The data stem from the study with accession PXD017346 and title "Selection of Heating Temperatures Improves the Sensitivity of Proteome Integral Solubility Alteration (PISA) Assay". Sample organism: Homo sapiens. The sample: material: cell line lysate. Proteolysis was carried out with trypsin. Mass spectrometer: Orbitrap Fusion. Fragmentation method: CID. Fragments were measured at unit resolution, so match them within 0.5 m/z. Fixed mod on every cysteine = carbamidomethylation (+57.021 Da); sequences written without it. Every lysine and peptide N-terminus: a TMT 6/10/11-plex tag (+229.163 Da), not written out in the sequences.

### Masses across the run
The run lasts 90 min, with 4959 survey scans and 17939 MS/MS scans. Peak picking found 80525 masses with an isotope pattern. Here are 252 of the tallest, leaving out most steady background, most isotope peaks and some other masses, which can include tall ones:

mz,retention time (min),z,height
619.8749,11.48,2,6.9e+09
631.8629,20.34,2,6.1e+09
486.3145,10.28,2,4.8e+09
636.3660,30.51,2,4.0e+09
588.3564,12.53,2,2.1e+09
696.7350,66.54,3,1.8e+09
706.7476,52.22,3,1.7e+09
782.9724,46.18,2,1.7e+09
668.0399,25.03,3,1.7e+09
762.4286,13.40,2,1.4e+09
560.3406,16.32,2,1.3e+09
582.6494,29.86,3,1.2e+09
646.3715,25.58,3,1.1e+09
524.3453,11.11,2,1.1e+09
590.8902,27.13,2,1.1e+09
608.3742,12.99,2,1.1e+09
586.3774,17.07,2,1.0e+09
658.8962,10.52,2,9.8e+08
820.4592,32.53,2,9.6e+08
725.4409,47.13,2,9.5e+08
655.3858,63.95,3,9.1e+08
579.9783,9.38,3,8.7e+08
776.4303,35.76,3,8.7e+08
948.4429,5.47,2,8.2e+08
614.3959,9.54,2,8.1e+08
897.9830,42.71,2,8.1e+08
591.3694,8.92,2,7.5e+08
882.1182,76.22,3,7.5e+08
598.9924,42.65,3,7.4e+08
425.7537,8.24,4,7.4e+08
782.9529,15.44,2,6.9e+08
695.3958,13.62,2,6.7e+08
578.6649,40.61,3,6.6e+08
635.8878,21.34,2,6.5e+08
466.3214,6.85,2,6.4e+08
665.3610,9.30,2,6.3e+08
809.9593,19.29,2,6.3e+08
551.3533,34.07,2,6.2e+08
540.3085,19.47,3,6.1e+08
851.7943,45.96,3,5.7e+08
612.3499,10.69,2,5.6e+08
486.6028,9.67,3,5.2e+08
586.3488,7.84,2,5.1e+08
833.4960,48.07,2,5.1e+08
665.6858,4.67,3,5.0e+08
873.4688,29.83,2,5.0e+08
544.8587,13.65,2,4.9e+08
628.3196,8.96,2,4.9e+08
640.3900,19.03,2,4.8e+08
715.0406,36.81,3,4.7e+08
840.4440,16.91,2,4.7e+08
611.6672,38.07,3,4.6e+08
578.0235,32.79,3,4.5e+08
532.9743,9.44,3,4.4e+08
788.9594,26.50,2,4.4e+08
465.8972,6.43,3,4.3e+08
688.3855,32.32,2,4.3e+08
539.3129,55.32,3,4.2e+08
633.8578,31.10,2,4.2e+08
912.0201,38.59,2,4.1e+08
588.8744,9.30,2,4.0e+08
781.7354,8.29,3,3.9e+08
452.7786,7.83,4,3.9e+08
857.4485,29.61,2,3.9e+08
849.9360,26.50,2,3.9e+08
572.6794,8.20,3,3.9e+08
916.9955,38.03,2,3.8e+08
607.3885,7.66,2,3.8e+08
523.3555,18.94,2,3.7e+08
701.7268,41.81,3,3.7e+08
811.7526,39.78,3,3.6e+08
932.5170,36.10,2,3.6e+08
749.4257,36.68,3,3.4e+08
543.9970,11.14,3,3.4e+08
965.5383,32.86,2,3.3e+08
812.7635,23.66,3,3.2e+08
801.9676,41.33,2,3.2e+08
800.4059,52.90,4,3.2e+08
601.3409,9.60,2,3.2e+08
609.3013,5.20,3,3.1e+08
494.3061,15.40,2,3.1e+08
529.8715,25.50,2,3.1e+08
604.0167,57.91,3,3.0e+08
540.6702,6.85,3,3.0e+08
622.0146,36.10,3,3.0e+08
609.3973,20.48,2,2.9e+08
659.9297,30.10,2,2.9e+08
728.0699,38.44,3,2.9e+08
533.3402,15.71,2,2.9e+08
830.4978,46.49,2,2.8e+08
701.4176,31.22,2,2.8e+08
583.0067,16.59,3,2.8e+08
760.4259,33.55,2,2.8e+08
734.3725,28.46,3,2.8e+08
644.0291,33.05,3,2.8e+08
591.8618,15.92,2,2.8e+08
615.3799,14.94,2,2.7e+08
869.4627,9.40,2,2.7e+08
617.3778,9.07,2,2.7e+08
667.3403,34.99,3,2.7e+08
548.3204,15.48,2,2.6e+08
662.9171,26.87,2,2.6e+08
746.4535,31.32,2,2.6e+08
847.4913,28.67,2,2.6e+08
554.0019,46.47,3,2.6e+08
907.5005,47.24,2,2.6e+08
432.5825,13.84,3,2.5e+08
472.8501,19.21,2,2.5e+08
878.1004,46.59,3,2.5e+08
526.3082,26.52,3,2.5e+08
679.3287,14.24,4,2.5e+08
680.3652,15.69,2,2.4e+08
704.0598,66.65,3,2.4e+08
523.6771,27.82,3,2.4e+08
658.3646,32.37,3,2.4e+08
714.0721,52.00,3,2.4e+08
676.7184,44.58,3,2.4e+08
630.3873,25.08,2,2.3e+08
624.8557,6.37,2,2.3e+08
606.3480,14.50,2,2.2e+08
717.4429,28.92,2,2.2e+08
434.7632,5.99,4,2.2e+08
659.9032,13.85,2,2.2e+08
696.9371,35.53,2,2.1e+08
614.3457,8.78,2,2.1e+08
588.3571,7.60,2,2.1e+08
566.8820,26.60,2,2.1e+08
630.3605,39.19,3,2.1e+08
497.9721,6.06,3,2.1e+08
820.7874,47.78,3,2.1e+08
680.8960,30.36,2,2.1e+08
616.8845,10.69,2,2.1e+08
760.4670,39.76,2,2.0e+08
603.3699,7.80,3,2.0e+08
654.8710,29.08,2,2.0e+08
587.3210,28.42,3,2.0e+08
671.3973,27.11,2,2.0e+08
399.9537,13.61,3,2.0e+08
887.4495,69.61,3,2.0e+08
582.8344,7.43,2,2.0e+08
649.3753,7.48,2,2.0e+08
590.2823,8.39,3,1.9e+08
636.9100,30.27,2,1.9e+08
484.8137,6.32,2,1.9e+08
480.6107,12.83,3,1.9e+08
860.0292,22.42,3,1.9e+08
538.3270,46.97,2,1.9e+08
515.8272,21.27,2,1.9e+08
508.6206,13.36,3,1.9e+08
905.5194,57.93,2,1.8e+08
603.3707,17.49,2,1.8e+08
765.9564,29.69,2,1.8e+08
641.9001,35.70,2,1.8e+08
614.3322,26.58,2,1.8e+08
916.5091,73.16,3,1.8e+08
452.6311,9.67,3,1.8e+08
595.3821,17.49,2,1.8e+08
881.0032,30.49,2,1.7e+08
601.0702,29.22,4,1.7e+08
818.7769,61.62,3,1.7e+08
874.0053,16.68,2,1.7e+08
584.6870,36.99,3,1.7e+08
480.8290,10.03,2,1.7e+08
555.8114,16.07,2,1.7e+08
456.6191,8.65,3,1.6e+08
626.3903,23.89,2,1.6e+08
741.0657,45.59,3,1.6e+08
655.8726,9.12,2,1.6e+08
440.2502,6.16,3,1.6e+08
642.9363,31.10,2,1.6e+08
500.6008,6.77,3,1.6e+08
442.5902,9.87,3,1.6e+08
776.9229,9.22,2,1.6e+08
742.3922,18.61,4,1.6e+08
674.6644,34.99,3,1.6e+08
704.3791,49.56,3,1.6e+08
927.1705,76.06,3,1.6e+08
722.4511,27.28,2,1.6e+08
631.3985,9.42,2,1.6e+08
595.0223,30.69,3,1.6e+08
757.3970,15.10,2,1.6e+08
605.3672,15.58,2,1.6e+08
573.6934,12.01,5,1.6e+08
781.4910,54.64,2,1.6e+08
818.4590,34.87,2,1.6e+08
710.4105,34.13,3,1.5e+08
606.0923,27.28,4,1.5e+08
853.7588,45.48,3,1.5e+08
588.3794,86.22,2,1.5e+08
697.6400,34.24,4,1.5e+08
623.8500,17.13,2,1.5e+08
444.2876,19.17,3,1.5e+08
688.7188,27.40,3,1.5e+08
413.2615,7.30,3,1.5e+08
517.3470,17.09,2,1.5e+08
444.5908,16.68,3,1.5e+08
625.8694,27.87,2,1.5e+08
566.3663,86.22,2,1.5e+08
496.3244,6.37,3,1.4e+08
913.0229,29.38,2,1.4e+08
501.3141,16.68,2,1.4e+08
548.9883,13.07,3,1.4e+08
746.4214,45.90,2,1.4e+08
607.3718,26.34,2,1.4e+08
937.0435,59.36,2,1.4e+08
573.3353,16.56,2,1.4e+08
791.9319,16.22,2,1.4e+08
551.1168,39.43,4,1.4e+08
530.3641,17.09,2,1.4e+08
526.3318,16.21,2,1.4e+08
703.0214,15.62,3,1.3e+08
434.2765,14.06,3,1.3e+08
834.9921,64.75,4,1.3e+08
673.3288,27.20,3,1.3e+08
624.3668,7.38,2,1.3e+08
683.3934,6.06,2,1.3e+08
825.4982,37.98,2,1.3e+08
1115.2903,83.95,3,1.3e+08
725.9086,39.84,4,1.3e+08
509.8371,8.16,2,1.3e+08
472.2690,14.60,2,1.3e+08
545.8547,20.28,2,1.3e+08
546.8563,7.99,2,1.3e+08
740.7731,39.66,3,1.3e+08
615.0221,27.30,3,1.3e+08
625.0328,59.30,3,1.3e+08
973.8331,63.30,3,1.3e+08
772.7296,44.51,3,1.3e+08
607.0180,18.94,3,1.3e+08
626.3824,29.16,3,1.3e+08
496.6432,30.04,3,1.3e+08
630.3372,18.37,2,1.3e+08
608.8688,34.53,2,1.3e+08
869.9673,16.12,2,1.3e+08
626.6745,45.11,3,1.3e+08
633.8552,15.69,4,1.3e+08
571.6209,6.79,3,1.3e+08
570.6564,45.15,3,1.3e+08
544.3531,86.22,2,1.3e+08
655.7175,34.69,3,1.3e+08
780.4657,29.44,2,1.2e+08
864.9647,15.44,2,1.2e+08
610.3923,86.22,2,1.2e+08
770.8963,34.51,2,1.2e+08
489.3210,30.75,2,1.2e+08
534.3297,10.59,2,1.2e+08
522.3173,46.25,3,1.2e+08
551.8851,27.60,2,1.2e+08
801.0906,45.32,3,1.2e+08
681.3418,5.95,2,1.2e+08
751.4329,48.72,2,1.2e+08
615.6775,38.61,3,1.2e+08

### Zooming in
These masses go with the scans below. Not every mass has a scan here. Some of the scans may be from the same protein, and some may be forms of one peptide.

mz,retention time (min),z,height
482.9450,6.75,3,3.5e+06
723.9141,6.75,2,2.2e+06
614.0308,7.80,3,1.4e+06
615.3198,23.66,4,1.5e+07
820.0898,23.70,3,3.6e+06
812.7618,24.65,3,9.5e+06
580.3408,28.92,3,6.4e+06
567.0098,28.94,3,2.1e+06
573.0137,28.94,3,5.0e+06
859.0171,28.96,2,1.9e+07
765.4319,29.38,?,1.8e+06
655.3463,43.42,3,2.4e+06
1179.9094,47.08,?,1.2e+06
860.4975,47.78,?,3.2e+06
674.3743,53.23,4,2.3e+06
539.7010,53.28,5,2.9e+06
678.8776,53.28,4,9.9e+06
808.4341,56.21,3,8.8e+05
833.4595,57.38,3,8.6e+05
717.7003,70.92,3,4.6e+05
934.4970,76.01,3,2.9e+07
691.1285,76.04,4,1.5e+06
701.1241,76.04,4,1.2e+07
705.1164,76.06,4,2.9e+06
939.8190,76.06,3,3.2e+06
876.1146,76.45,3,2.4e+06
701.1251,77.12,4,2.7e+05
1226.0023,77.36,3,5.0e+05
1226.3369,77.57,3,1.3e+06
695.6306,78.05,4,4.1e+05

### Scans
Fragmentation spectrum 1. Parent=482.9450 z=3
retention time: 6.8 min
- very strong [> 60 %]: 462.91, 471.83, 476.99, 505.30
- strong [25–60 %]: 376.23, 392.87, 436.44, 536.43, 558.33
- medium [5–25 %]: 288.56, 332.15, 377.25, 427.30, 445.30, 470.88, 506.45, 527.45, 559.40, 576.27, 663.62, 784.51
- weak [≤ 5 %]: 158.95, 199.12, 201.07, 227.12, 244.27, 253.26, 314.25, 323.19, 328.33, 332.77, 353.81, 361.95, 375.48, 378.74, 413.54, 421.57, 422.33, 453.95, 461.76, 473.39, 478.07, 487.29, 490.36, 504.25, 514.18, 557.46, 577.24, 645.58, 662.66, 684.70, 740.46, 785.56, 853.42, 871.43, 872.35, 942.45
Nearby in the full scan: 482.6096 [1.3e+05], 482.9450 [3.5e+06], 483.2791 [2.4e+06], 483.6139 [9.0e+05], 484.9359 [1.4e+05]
Ion assignments:
323.19	y4-H2O(2+)
328.33	b4(2+)
332.15	y4(2+)
376.23	y1
377.25	y1+i
392.87	b5(2+)
427.30	b6-H2O(2+)
436.44	b6(2+)
445.30	y6(2+)
462.91	b7-H2O(2+)
471.83	b7(2+)
476.99	precursor-H2O(3+)
505.30	y2
506.45	y2+i
527.45	b8-H2O(2+)
536.43	b8(2+)
558.33	b3
576.27	y3
577.24	y3+i
784.51	b5
785.56	b5+i
871.43	b6
872.35	b6+i
942.45	b7
Putative IDs:
1. LSQPESAEK [near certain]
Protein: Apoptotic chromatin condensation inducer in the nucleus (ACIN1, Q9UKV3)

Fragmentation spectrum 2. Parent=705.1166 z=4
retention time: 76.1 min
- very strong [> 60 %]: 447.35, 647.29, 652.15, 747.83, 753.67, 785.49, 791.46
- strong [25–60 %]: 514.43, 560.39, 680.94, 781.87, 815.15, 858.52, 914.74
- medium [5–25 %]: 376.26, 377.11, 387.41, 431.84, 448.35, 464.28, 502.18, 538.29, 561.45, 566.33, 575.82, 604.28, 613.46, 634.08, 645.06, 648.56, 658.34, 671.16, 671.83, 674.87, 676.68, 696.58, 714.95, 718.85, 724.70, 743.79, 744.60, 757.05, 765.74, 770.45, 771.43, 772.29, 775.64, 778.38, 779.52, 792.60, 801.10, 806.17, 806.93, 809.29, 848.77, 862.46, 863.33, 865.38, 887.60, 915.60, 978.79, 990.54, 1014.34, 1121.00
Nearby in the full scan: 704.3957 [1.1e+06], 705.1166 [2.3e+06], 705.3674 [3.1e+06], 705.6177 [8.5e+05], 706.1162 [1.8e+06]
Ion assignments:
376.26	y1
377.11	y1+i
447.35	y2
448.35	y2+i
464.28	b2
560.39	y3
561.45	y3+i
647.29	y4
778.38	y5
791.46	b5
792.60	b5+i
801.10	y13(2+)
862.46	b6
865.38	y6
914.74	y15(2+)
978.79	y16(2+)
990.54	b7
1014.34	y17(2+)
Putative IDs:
1. YAPTEAQLNAVDALIDSMSLAK + a calcium ion in place of two protons (+37.947 Da) (site open) [very likely]
Protein: X-ray repair cross-complementing protein 5 (XRCC5, P13010)

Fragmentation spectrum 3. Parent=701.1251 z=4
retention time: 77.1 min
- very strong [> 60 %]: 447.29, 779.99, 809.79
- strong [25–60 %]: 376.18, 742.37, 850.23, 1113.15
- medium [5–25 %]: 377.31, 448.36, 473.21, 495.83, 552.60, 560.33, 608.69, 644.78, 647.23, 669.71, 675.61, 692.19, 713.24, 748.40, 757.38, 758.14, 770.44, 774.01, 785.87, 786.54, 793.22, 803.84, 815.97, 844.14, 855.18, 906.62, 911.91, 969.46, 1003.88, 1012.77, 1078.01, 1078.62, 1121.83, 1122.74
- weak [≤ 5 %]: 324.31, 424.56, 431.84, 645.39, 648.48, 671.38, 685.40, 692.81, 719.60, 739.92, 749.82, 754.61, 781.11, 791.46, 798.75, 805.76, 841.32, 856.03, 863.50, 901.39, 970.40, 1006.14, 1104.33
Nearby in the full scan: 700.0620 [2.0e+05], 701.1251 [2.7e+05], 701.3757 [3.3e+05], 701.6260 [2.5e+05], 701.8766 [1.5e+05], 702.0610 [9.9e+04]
Ion assignments:
376.18	y1
377.31	y1+i
447.29	y2
448.36	y2+i
560.33	y3
644.78	b10(2+)
647.23	y4
748.40	y12-H2O(2+)
757.38	y12(2+)
791.46	b5
850.23	y14(2+)
906.62	y15(2+)
1003.88	b17-H2O(2+) or b17-NH3(2+)
1006.14	y17(2+)
1012.77	b17(2+)
1078.01	b18(2+)
Putative IDs:
1. YAPTEAQLNAVDALIDSMSLAK and a sodium ion in place of a proton (+21.982 Da), position not fixed by the fragments [toss-up]
Protein: X-ray repair cross-complementing protein 5 (XRCC5, P13010), if the peptide is right

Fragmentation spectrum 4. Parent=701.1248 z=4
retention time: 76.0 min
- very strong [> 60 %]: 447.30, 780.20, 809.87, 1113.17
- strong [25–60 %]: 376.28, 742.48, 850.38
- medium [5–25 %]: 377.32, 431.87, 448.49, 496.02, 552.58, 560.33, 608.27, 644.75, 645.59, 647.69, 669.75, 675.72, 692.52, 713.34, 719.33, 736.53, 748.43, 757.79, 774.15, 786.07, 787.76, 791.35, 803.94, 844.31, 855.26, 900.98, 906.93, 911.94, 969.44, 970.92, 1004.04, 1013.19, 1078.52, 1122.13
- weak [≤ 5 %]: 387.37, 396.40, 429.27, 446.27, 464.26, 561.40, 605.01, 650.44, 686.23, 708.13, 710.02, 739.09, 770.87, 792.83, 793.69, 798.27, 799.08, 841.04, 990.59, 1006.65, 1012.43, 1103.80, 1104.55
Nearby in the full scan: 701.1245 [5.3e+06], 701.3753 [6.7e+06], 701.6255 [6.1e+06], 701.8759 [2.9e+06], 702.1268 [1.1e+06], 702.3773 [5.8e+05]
Against scan 2, the neutral mass is about 15.97 Da lighter. The peaks in common include scan 2's b2, b5, b7, y1, y2 and y3. Moved by the same mass, divided by the ion's charge: that scan's y15(2+) to 906.93.
Ion assignments:
376.28	y1
377.32	y1+i
429.27	y2-H2O
431.87	b6(2+)
446.27	b2-H2O
447.30	y2
448.49	y2+i
464.26	b2
560.33	y3
708.13	y11(2+)
757.79	y12(2+)
791.35	b5
844.31	b14(2+) or b6-H2O
850.38	y14(2+)
900.98	b15(2+)
906.93	y15(2+)
969.44	b16(2+)
990.59	b7
1078.52	b18(2+)
Putative IDs:
1. YAPTEAQLNAVDALIDSMSLAK, carrying a sodium ion in place of a proton (+21.982 Da) at an undetermined site [very likely]
Protein: X-ray repair cross-complementing protein 5 (XRCC5, P13010)

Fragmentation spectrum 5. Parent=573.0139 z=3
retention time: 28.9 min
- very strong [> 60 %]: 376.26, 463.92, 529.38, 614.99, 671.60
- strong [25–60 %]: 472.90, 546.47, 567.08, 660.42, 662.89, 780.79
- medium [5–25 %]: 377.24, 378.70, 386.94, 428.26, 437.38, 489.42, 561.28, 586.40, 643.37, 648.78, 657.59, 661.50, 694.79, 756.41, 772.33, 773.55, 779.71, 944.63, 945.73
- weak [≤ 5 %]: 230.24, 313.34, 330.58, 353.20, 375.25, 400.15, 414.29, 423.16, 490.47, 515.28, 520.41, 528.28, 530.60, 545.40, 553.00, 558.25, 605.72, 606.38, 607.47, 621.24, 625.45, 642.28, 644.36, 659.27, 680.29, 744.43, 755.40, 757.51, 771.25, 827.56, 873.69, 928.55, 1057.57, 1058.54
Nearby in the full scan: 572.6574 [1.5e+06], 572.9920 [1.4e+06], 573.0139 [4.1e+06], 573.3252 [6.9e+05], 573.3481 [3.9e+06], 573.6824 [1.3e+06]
Ion assignments:
376.26	y1
377.24	y1+i
428.26	b6-H2O(2+)
437.38	b6(2+)
463.92	b7-H2O(2+)
472.90	b7(2+)
489.42	y2
490.47	y2+i
529.38	b8(2+)
546.47	y3
567.08	precursor-H2O(3+)
586.40	b9(2+)
614.99	b10(2+)
643.37	y10(2+) or y4-NH3
659.27	b4
660.42	y4
661.50	y4+i
671.60	b11(2+)
756.41	y5-NH3
757.51	y5-NH3+i
772.33	b5
873.69	b6
944.63	b7
1057.57	b8
Putative IDs:
1. SDQVITAINGIK [near certain]
Protein: Polyribonucleotide nucleotidyltransferase 1, mitochondrial (PNPT1, Q8TCS8)

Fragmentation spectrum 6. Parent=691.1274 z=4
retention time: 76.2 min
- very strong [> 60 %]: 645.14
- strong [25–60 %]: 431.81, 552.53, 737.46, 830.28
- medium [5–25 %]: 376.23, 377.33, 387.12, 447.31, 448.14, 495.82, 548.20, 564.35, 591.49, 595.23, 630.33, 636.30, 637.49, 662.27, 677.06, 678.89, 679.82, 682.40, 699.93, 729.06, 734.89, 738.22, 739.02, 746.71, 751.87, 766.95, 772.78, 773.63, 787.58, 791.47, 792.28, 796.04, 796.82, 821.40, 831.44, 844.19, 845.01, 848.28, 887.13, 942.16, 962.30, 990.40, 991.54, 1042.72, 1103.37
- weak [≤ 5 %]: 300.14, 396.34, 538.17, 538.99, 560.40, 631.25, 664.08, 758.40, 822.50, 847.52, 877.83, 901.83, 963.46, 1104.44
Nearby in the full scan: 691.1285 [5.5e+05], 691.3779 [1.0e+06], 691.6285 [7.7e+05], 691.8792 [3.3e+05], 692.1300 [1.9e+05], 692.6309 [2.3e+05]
Ion assignments:
376.23	y1
377.33	y1+i
431.81	b6(2+)
447.31	y2
448.14	y2+i
552.53	b8(2+)
560.40	y3
630.33	y10(2+) or y4-NH3
645.14	b10(2+)
662.27	b4
678.89	y11-H2O(2+)
737.46	y12(2+)
751.87	b12(2+)
772.78	y13(2+)
787.58	b13(2+)
791.47	b5
830.28	y14(2+)
844.19	b14(2+)
847.52	y6
990.40	b7
Putative IDs:
1. YAPTEAQLNAVDALIDS[Dehydrated]MSLAK [long shot]
2. YAPTEAQLNAVDALIDSMS[Dehydrated]LAK [long shot]
3. YAPTEAQLNAVDALID[Dehydrated]SMSLAK [long shot]
The doubt is over which residue is modified.
Protein: X-ray repair cross-complementing protein 5 (XRCC5, P13010)

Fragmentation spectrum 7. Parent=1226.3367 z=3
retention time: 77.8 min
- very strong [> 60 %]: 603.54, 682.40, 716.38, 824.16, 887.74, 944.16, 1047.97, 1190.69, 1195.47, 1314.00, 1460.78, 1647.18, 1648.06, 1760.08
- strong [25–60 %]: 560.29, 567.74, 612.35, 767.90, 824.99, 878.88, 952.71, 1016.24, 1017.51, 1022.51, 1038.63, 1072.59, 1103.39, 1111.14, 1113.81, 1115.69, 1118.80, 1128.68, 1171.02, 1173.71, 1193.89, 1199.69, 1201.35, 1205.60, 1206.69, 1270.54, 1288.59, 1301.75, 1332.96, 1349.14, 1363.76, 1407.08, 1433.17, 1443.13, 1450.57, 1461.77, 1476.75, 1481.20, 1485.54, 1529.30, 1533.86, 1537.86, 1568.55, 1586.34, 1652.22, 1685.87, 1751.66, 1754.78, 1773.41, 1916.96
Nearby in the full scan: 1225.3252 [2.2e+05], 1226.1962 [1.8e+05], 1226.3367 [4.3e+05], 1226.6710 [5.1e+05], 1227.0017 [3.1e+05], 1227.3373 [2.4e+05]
Ion assignments:
603.54	y3
682.40	b9(2+)
716.38	y4
824.16	b12(2+)
952.71	b15(2+)
1113.81	b7
1363.76	b9
1460.78	y10
1461.77	y10+i
1476.75	b10
1481.20	b24(2+)
1533.86	b11
1760.08	b13
1916.96	y15
Putative IDs:
1. HYLDQLNHILGILGSPSQEDLNCIINLK via the M+1 peak [toss-up]
Protein: Mitogen-activated protein kinase 1 (MAPK1, P28482), if the peptide is right

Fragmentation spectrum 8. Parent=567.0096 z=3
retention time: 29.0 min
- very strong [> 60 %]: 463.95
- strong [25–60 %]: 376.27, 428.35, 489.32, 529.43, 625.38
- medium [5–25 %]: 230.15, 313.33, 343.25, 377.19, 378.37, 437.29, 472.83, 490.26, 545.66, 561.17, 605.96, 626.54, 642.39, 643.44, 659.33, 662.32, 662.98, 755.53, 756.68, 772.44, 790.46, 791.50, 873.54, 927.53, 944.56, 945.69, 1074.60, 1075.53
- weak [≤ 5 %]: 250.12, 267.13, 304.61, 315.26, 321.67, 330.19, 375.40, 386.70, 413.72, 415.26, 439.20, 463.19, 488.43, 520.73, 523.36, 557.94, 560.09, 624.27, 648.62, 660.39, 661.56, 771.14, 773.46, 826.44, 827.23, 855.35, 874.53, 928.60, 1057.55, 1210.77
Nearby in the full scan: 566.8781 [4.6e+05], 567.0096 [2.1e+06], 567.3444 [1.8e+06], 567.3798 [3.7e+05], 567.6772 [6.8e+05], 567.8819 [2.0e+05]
Ion assignments: none made
Putative IDs: not identified

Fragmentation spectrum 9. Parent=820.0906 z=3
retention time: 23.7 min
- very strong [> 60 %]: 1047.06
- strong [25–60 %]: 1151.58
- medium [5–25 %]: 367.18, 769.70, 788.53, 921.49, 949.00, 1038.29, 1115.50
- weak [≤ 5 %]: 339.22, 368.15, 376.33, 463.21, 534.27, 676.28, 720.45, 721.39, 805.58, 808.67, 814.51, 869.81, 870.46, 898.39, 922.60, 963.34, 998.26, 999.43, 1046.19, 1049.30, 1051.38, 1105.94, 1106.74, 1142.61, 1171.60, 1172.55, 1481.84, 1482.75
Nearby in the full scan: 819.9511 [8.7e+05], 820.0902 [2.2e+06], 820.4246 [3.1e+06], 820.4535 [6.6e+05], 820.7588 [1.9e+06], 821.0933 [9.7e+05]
Ion assignments:
339.22	a1
367.18	b1
368.15	b1+i
720.45	y4
769.70	b11(2+)
805.58	y11(2+)
898.39	y13(2+)
921.49	y6
922.60	y6+i
963.34	b14(2+)
Putative IDs:
1. HPVTGQFLYQDSNWASK with a sodium ion in place of a proton (+21.982 Da) (unlocalised) [very likely]
Protein: Transferrin receptor protein 1 (TFRC, P02786)

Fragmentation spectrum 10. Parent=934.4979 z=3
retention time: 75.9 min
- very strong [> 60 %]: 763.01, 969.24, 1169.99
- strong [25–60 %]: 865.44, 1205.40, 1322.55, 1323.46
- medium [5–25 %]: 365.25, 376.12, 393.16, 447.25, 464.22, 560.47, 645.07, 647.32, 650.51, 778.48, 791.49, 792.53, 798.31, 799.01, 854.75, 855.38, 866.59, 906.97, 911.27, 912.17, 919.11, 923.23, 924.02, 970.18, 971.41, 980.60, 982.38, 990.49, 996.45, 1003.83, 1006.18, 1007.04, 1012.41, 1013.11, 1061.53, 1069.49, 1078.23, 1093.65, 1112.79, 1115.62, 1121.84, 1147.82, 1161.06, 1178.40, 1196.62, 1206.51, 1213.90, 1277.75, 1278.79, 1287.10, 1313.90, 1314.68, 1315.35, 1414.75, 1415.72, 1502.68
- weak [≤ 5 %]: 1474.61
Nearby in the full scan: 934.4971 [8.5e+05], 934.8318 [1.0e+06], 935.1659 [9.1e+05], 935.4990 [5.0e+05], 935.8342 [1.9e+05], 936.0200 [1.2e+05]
The same neutral mass as scan 4, at another charge and at about the same time. A modification may sit on another residue here, which would move the fragments between the two sites. Shared peaks include that scan's b2, b5, b7, b16(2+), b18(2+), y1, y2 and y3.
Ion assignments:
365.25	a1
376.12	y1
393.16	b1
447.25	y2
464.22	b2
560.47	y3
647.32	y4
763.01	b12(2+)
778.48	y5
791.49	b5
792.53	b5+i
798.31	b13(2+)
855.38	b14(2+)
865.44	y6
866.59	y6+i
911.27	b15(2+)
969.24	b16(2+)
980.60	y7
990.49	b7
1006.18	y17(2+)
1012.41	b17(2+)
1061.53	y18-H2O(2+)
1078.23	b18(2+)
1093.65	y8
1112.79	b19-H2O(2+) or y19-NH3(2+)
1169.99	y20(2+)
1178.40	b20(2+)
1205.40	y21(2+)
1213.90	b21(2+)
1277.75	y10
1414.75	y11
1415.72	y11+i
Putative IDs:
1. YAPTEAQLNAVDALIDSMSLAK and a sodium ion in place of a proton (+21.982 Da), position not fixed by the fragments [very likely]
Protein: X-ray repair cross-complementing protein 5 (XRCC5, P13010)

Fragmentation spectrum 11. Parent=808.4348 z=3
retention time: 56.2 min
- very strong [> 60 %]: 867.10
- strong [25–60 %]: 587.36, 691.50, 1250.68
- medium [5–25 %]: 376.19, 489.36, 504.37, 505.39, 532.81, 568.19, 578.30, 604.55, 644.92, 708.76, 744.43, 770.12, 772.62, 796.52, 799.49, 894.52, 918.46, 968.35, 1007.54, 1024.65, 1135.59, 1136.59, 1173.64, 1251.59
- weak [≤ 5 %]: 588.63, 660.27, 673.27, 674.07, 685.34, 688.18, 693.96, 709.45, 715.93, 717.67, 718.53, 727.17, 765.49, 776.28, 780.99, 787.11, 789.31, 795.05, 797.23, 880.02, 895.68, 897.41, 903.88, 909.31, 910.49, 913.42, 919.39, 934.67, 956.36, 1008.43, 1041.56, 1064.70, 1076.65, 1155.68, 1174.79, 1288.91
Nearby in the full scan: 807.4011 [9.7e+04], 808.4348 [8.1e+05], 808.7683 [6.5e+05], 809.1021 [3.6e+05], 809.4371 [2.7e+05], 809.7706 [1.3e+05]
Ion assignments:
376.19	y1
489.36	y2
532.81	b7(2+)
587.36	y9(2+)
604.55	y3
644.92	y10(2+)
691.50	y4
708.76	y12(2+) or b11-H2O(2+)
744.43	b12-H2O(2+)
765.49	y13(2+)
867.10	b14(2+)
894.52	b5
895.68	b5+i
910.49	b15(2+)
918.46	y6
919.39	y6+i
1007.54	b6
1008.43	b6+i
1024.65	b17(2+)
1064.70	b7
1076.65	y8
1135.59	b8
1136.59	b8+i
1173.64	y9
1174.79	y9+i
1250.68	b9
1251.59	b9+i
Putative IDs:
1. DWYSILGADPSANISDLK [near certain]
Protein: DnaJ homolog subfamily C member 24 (DNAJC24, Q6P3W2)

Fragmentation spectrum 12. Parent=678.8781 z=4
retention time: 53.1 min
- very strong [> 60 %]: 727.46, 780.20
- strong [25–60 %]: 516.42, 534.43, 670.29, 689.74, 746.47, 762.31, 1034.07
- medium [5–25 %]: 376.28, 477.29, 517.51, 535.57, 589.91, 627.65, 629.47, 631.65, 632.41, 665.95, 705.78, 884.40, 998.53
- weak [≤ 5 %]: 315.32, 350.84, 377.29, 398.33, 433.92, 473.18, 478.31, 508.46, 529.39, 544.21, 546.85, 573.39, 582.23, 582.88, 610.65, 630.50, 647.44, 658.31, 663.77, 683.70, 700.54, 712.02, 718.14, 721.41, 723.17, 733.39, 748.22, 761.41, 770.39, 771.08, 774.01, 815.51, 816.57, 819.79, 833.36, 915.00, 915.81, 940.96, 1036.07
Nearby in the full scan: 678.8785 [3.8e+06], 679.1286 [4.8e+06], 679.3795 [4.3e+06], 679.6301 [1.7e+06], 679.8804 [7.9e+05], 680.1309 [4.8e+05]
Ion assignments:
376.28	y1
377.29	y1+i
433.92	b6(2+)
477.29	y2
478.31	y2+i
534.43	y3
535.57	y3+i
629.47	y4-H2O
630.50	y4-H2O+i
647.44	y4
705.78	b11(2+)
762.31	b12(2+)
815.51	y6-H2O
816.57	y6-H2O+i
819.79	b13(2+)
884.40	b14(2+)
915.00	y15-H2O(2+)
Putative IDs:
1. VAEEHAPSIVFIDEIDAIGTK [near certain]
Protein: 26S proteasome regulatory subunit 4 (PSMC1, P62191)

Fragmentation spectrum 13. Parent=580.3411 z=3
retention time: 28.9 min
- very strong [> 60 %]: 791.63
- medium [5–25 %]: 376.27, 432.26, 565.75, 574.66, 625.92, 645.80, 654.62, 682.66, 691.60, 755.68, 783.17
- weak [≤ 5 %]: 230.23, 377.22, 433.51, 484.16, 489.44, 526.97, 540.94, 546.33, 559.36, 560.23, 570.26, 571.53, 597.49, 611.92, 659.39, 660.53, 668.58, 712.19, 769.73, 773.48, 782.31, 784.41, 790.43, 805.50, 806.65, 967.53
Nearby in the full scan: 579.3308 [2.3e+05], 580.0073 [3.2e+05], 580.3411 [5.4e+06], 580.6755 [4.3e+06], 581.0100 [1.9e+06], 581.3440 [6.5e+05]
Ion assignments: none made
Putative IDs: not identified

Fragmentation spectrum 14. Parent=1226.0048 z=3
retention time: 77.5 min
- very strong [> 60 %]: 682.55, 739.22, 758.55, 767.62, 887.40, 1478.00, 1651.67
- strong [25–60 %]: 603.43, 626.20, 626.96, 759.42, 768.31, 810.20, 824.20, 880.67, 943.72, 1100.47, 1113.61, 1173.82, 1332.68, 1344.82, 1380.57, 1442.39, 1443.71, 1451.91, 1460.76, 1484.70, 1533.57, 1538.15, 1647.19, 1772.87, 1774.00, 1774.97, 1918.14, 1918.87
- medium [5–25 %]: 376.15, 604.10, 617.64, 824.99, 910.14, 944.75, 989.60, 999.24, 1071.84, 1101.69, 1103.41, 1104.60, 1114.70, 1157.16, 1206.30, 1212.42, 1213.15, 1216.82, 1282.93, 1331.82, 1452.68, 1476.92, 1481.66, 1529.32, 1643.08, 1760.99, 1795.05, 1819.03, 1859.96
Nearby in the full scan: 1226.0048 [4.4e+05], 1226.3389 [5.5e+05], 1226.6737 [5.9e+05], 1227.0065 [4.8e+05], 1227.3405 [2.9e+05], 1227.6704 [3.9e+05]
Ion assignments:
376.15	y1
603.43	y3
626.20	b8(2+)
682.55	b9(2+)
739.22	b10(2+)
758.55	b4
767.62	b11(2+)
824.20	b12(2+)
880.67	b13(2+)
943.72	b15-H2O(2+)
989.60	y6
1100.47	y18(2+)
1113.61	b7
1114.70	b7+i
1157.16	y19(2+)
1216.82	y8
1331.82	y9
1443.71	y10-NH3
1460.76	y10
1476.92	b10
1772.87	y13
1774.00	y13+i
1859.96	y14
Putative IDs:
1. HYLDQLNHILGILGSPSQEDLNCIINLK [near certain]
Protein: Mitogen-activated protein kinase 1 (MAPK1, P28482)

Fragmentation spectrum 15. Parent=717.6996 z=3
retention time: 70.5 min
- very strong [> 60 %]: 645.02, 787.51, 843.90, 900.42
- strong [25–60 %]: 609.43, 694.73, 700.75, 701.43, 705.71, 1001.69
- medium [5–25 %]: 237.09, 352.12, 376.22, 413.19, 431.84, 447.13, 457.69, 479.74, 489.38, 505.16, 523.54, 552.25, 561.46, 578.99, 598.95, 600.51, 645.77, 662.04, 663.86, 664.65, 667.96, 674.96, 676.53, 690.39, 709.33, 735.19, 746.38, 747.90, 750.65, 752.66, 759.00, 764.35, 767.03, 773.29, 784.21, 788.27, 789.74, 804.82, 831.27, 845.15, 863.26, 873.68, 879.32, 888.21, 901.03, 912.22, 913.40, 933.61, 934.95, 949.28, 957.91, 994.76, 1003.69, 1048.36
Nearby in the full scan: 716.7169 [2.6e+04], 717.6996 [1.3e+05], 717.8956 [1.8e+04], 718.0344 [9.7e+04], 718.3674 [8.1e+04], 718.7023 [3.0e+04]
Ion assignments:
237.09	y2
352.12	y3
609.43	b9(2+)
645.02	b10(2+)
694.73	b11(2+)
764.35	y7
773.29	b5-H2O
787.51	b13(2+)
843.90	b14(2+)
863.26	y8
900.42	b15(2+)
957.91	b16(2+)
1001.69	b17(2+)
1048.36	y10
Putative IDs:
1. YAPTEAQLNAVDALIDSM [very likely]
Protein: X-ray repair cross-complementing protein 5 (XRCC5, P13010)

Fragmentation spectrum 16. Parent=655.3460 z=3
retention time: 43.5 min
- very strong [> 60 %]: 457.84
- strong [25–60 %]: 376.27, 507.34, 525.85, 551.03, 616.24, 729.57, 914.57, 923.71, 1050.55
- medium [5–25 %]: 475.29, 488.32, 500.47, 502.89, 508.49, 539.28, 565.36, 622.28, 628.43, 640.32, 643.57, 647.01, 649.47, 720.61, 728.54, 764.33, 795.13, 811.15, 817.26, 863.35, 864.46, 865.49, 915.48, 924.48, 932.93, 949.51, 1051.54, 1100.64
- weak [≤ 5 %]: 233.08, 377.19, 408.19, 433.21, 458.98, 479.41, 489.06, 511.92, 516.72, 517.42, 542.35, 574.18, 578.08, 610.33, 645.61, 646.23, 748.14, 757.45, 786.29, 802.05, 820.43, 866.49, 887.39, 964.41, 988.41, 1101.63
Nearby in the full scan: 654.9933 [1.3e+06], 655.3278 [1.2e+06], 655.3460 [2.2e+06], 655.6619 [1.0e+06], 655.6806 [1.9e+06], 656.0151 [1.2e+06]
Ion assignments:
376.27	y1
457.84	y5(2+)
475.29	b6(2+)
507.34	y2
525.85	b7(2+)
565.36	b8-H2O(2+)
649.47	precursor-H2O(3+)
729.57	b10(2+)
795.13	b11(2+)
820.43	b5
914.57	y5
915.48	y5+i
949.51	b6
1050.55	b7
1051.54	b7+i
Putative IDs:
1. FLDTNETPYFMK [near certain]
Protein: X-ray repair cross-complementing protein 5 (XRCC5, P13010)

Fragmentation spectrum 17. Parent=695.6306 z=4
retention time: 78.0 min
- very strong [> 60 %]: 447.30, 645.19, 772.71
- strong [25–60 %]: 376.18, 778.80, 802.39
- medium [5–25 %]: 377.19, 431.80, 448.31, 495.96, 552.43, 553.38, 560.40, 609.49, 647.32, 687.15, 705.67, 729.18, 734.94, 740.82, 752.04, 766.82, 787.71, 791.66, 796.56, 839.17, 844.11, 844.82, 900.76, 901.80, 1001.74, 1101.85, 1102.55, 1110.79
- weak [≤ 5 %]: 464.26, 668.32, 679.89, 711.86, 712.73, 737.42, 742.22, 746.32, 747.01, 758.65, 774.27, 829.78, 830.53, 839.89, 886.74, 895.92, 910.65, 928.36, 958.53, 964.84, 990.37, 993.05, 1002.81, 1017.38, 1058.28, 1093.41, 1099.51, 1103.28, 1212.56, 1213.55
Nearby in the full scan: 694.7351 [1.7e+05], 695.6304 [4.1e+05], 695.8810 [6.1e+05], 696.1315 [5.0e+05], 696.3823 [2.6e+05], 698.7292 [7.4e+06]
Relative to scan 4, the neutral mass is about 21.98 Da lighter. Recurring here: that scan's b2, b5, b6(2+), b7, b15(2+), y1, y2 and y3. Moved by the same mass, divided by the ion's charge: scan 4's y14(2+) to 839.17.
Ion assignments:
376.18	y1
377.19	y1+i
431.80	b6(2+)
447.30	y2
448.31	y2+i
464.26	b2
495.96	b7(2+)
552.43	b8(2+)
560.40	y3
645.19	b10(2+)
647.32	y4
752.04	b12(2+)
778.80	y5 or b13-H2O(2+)
787.71	b13(2+)
791.66	b5
839.17	y14(2+)
844.11	b14(2+)
900.76	b15(2+)
990.37	b7
Putative IDs:
1. YAPTEAQLNAVDALIDSMSLAK [near certain]
Protein: X-ray repair cross-complementing protein 5 (XRCC5, P13010)

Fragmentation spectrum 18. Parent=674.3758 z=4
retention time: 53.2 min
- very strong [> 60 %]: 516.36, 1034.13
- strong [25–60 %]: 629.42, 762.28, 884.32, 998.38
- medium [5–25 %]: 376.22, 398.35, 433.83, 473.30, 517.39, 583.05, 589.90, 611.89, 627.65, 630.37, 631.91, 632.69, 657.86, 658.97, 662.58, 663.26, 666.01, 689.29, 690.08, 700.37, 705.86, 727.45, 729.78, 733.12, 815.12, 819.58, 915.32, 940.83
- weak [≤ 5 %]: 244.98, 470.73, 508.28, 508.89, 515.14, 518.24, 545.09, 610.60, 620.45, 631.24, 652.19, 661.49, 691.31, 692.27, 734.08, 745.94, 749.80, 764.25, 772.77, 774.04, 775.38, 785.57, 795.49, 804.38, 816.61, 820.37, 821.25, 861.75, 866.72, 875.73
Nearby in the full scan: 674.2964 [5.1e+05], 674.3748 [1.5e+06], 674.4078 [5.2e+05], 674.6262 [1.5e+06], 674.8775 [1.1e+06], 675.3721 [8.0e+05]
Relative to scan 12, the neutral mass is about 18.01 Da lighter. Recurring here: scan 12's b6(2+), b11(2+), b12(2+), b13(2+), b14(2+) and y1. Moved by the same mass: that scan's y3 to 516.36, y4 to 629.42.
Ion assignments:
376.22	y1
398.35	b5(2+)
433.83	b6(2+)
516.36	y3
517.39	y3+i
629.42	y4
630.37	y4+i
631.91	b10(2+)
700.37	y5
705.86	b11(2+)
762.28	b12(2+)
795.49	b5
819.58	b13(2+)
884.32	b14(2+)
915.32	y15(2+)
998.38	b16(2+)
Putative IDs:
1. VAEEHAPSIVFIDEIDAIGT[Dehydrated]K [very likely]
Protein: 26S proteasome regulatory subunit 4 (PSMC1, P62191)

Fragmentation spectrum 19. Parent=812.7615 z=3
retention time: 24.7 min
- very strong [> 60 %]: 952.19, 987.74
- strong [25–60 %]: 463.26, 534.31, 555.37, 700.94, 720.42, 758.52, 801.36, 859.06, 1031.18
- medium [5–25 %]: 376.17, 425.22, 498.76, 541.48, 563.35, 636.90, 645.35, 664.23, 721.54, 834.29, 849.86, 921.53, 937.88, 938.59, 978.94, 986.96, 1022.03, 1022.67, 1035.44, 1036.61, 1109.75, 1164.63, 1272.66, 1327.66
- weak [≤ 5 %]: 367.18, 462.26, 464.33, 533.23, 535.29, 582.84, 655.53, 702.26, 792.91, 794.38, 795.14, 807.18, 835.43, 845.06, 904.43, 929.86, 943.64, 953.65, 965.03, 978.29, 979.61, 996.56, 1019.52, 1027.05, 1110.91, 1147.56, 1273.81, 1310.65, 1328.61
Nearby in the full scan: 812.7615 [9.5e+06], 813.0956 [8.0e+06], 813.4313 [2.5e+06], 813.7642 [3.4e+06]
Against scan 9, the neutral mass is about 21.99 Da lighter. The peaks in common include scan 9's b1, y4 and y6. Moved by the same mass, divided by the ion's charge: scan 9's b11(2+) to 758.52, b14(2+) to 952.19, y11(2+) to 794.38.
Ion assignments:
367.18	b1
376.17	y1
463.26	y2
498.76	b7(2+)
534.31	y3
555.37	b8(2+)
563.35	b3
582.84	y8(2+)
636.90	b9(2+)
700.94	b10(2+)
720.42	y4
758.52	b11(2+)
794.38	y11(2+)
904.43	y6-NH3
921.53	y6
937.88	y14(2+)
952.19	b14(2+)
986.96	y15(2+)
987.74	b15(2+)
996.56	b7
1019.52	y7-NH3
1031.18	b16(2+)
1035.44	y16(2+)
1036.61	y7
1109.75	b8
1110.91	b8+i
1164.63	y8
1272.66	b9
1273.81	b9+i
1327.66	y9
1328.61	y9+i
Putative IDs:
1. HPVTGQFLYQDSNWASK [near certain]
Protein: Transferrin receptor protein 1 (TFRC, P02786)

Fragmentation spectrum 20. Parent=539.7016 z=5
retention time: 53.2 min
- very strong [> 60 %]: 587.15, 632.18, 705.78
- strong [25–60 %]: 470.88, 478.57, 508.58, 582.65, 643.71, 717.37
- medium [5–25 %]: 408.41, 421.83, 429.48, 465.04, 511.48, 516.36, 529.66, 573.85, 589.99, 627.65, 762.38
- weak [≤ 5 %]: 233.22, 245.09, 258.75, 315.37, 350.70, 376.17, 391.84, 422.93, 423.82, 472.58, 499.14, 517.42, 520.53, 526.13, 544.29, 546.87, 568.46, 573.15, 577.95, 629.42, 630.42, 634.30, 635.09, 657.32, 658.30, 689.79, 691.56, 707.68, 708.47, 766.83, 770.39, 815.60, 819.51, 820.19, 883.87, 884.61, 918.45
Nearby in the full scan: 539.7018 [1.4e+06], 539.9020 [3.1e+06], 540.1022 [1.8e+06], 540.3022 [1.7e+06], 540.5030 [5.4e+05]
The same neutral mass as scan 18, in a different charge state and at about the same time. Recurring here: scan 18's b10(2+), b11(2+), b12(2+), y3 and y4.
Ion assignments:
408.41	y6(2+)
465.04	y7(2+)
516.36	y3
517.42	y3+i
529.66	y8(2+)
582.65	b9(2+)
587.15	y9(2+)
629.42	y4
630.42	y4+i
632.18	b10(2+)
643.71	y10(2+)
705.78	b11(2+)
717.37	y11(2+)
762.38	b12(2+)
Putative IDs:
1. VAEEHAPSIVFIDEIDAIGT[Dehydrated]K [very likely]
Protein: 26S proteasome regulatory subunit 4 (PSMC1, P62191)

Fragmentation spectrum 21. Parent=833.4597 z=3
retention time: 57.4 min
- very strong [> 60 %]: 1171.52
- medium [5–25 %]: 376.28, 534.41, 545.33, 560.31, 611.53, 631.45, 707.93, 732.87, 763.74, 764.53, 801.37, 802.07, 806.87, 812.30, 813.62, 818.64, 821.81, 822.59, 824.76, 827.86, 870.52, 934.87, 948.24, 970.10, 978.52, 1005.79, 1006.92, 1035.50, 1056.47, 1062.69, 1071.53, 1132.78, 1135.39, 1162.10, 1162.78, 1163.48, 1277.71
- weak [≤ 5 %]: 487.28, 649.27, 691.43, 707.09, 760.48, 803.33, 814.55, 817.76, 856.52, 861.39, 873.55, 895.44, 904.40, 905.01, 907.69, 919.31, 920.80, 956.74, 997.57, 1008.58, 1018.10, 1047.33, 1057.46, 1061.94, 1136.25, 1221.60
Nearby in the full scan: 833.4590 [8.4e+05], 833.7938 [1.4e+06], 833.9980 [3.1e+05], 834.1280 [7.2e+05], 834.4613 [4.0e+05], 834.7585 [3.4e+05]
Ion assignments: none made
Putative IDs: unknown

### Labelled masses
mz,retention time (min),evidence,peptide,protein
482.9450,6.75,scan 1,LSQPESAEK,ACIN1
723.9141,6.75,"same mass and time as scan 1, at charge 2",LSQPESAEK,ACIN1
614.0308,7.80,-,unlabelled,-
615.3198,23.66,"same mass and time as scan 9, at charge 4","HPVTGQFLYQDSNWASK, carrying a sodium ion in place of a proton (+21.982 Da) at an undetermined site",TFRC
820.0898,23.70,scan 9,HPVTGQFLYQDSNWASK with a sodium ion in place of a proton (+21.982 Da) (unlocalised),TFRC
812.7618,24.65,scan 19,HPVTGQFLYQDSNWASK,TFRC
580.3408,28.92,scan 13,unlabelled,-
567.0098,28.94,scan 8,unlabelled,-
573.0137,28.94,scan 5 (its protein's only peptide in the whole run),SDQVITAINGIK,PNPT1 (rests on one peptide)
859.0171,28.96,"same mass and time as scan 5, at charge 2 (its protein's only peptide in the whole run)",SDQVITAINGIK,PNPT1 (rests on one peptide)
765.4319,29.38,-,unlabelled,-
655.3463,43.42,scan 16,FLDTNETPYFMK,XRCC5
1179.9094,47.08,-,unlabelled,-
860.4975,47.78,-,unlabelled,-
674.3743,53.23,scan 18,VAEEHAPSIVFIDEIDAIGT[Dehydrated]K,PSMC1
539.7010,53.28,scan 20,VAEEHAPSIVFIDEIDAIGT[Dehydrated]K,PSMC1
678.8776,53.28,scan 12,VAEEHAPSIVFIDEIDAIGTK,PSMC1
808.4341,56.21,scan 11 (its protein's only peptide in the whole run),DWYSILGADPSANISDLK,DNAJC24 (rests on one peptide)
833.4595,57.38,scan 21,unlabelled,-
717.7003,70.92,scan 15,YAPTEAQLNAVDALIDSM,XRCC5
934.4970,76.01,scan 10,YAPTEAQLNAVDALIDSMSLAK with a sodium ion in place of a proton (+21.982 Da); the site is not settled,XRCC5
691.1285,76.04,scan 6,YAPTEAQLNAVDALIDS[Dehydrated]MSLAK (site uncertain),XRCC5
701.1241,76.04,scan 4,"YAPTEAQLNAVDALIDSMSLAK and a sodium ion in place of a proton (+21.982 Da), position not fixed by the fragments",XRCC5
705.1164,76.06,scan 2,"YAPTEAQLNAVDALIDSMSLAK plus a calcium ion in place of two protons (+37.947 Da), site not determined",XRCC5
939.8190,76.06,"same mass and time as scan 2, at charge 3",YAPTEAQLNAVDALIDSMSLAK with a calcium ion in place of two protons (+37.947 Da) (unlocalised),XRCC5
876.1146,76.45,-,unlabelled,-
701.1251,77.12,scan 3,"YAPTEAQLNAVDALIDSMSLAK plus a sodium ion in place of a proton (+21.982 Da), site not determined (only a guess)","XRCC5, if the peptide is right"
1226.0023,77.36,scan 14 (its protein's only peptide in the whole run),HYLDQLNHILGILGSPSQEDLNCIINLK,MAPK1 (rests on one peptide)
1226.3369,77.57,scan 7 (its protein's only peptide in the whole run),HYLDQLNHILGILGSPSQEDLNCIINLK via the M+1 peak (only a guess),"MAPK1, if the peptide is right (rests on one peptide)"
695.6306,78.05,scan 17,YAPTEAQLNAVDALIDSMSLAK,XRCC5

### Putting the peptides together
- Scans 2, 4, 6, 10, 15, 16 and 17: 3 peptides of X-ray repair cross-complementing protein 5 (XRCC5, P13010). These scans cover residues 444-465 and 623-634 of its 732 residues. Scan 3 may belong here too.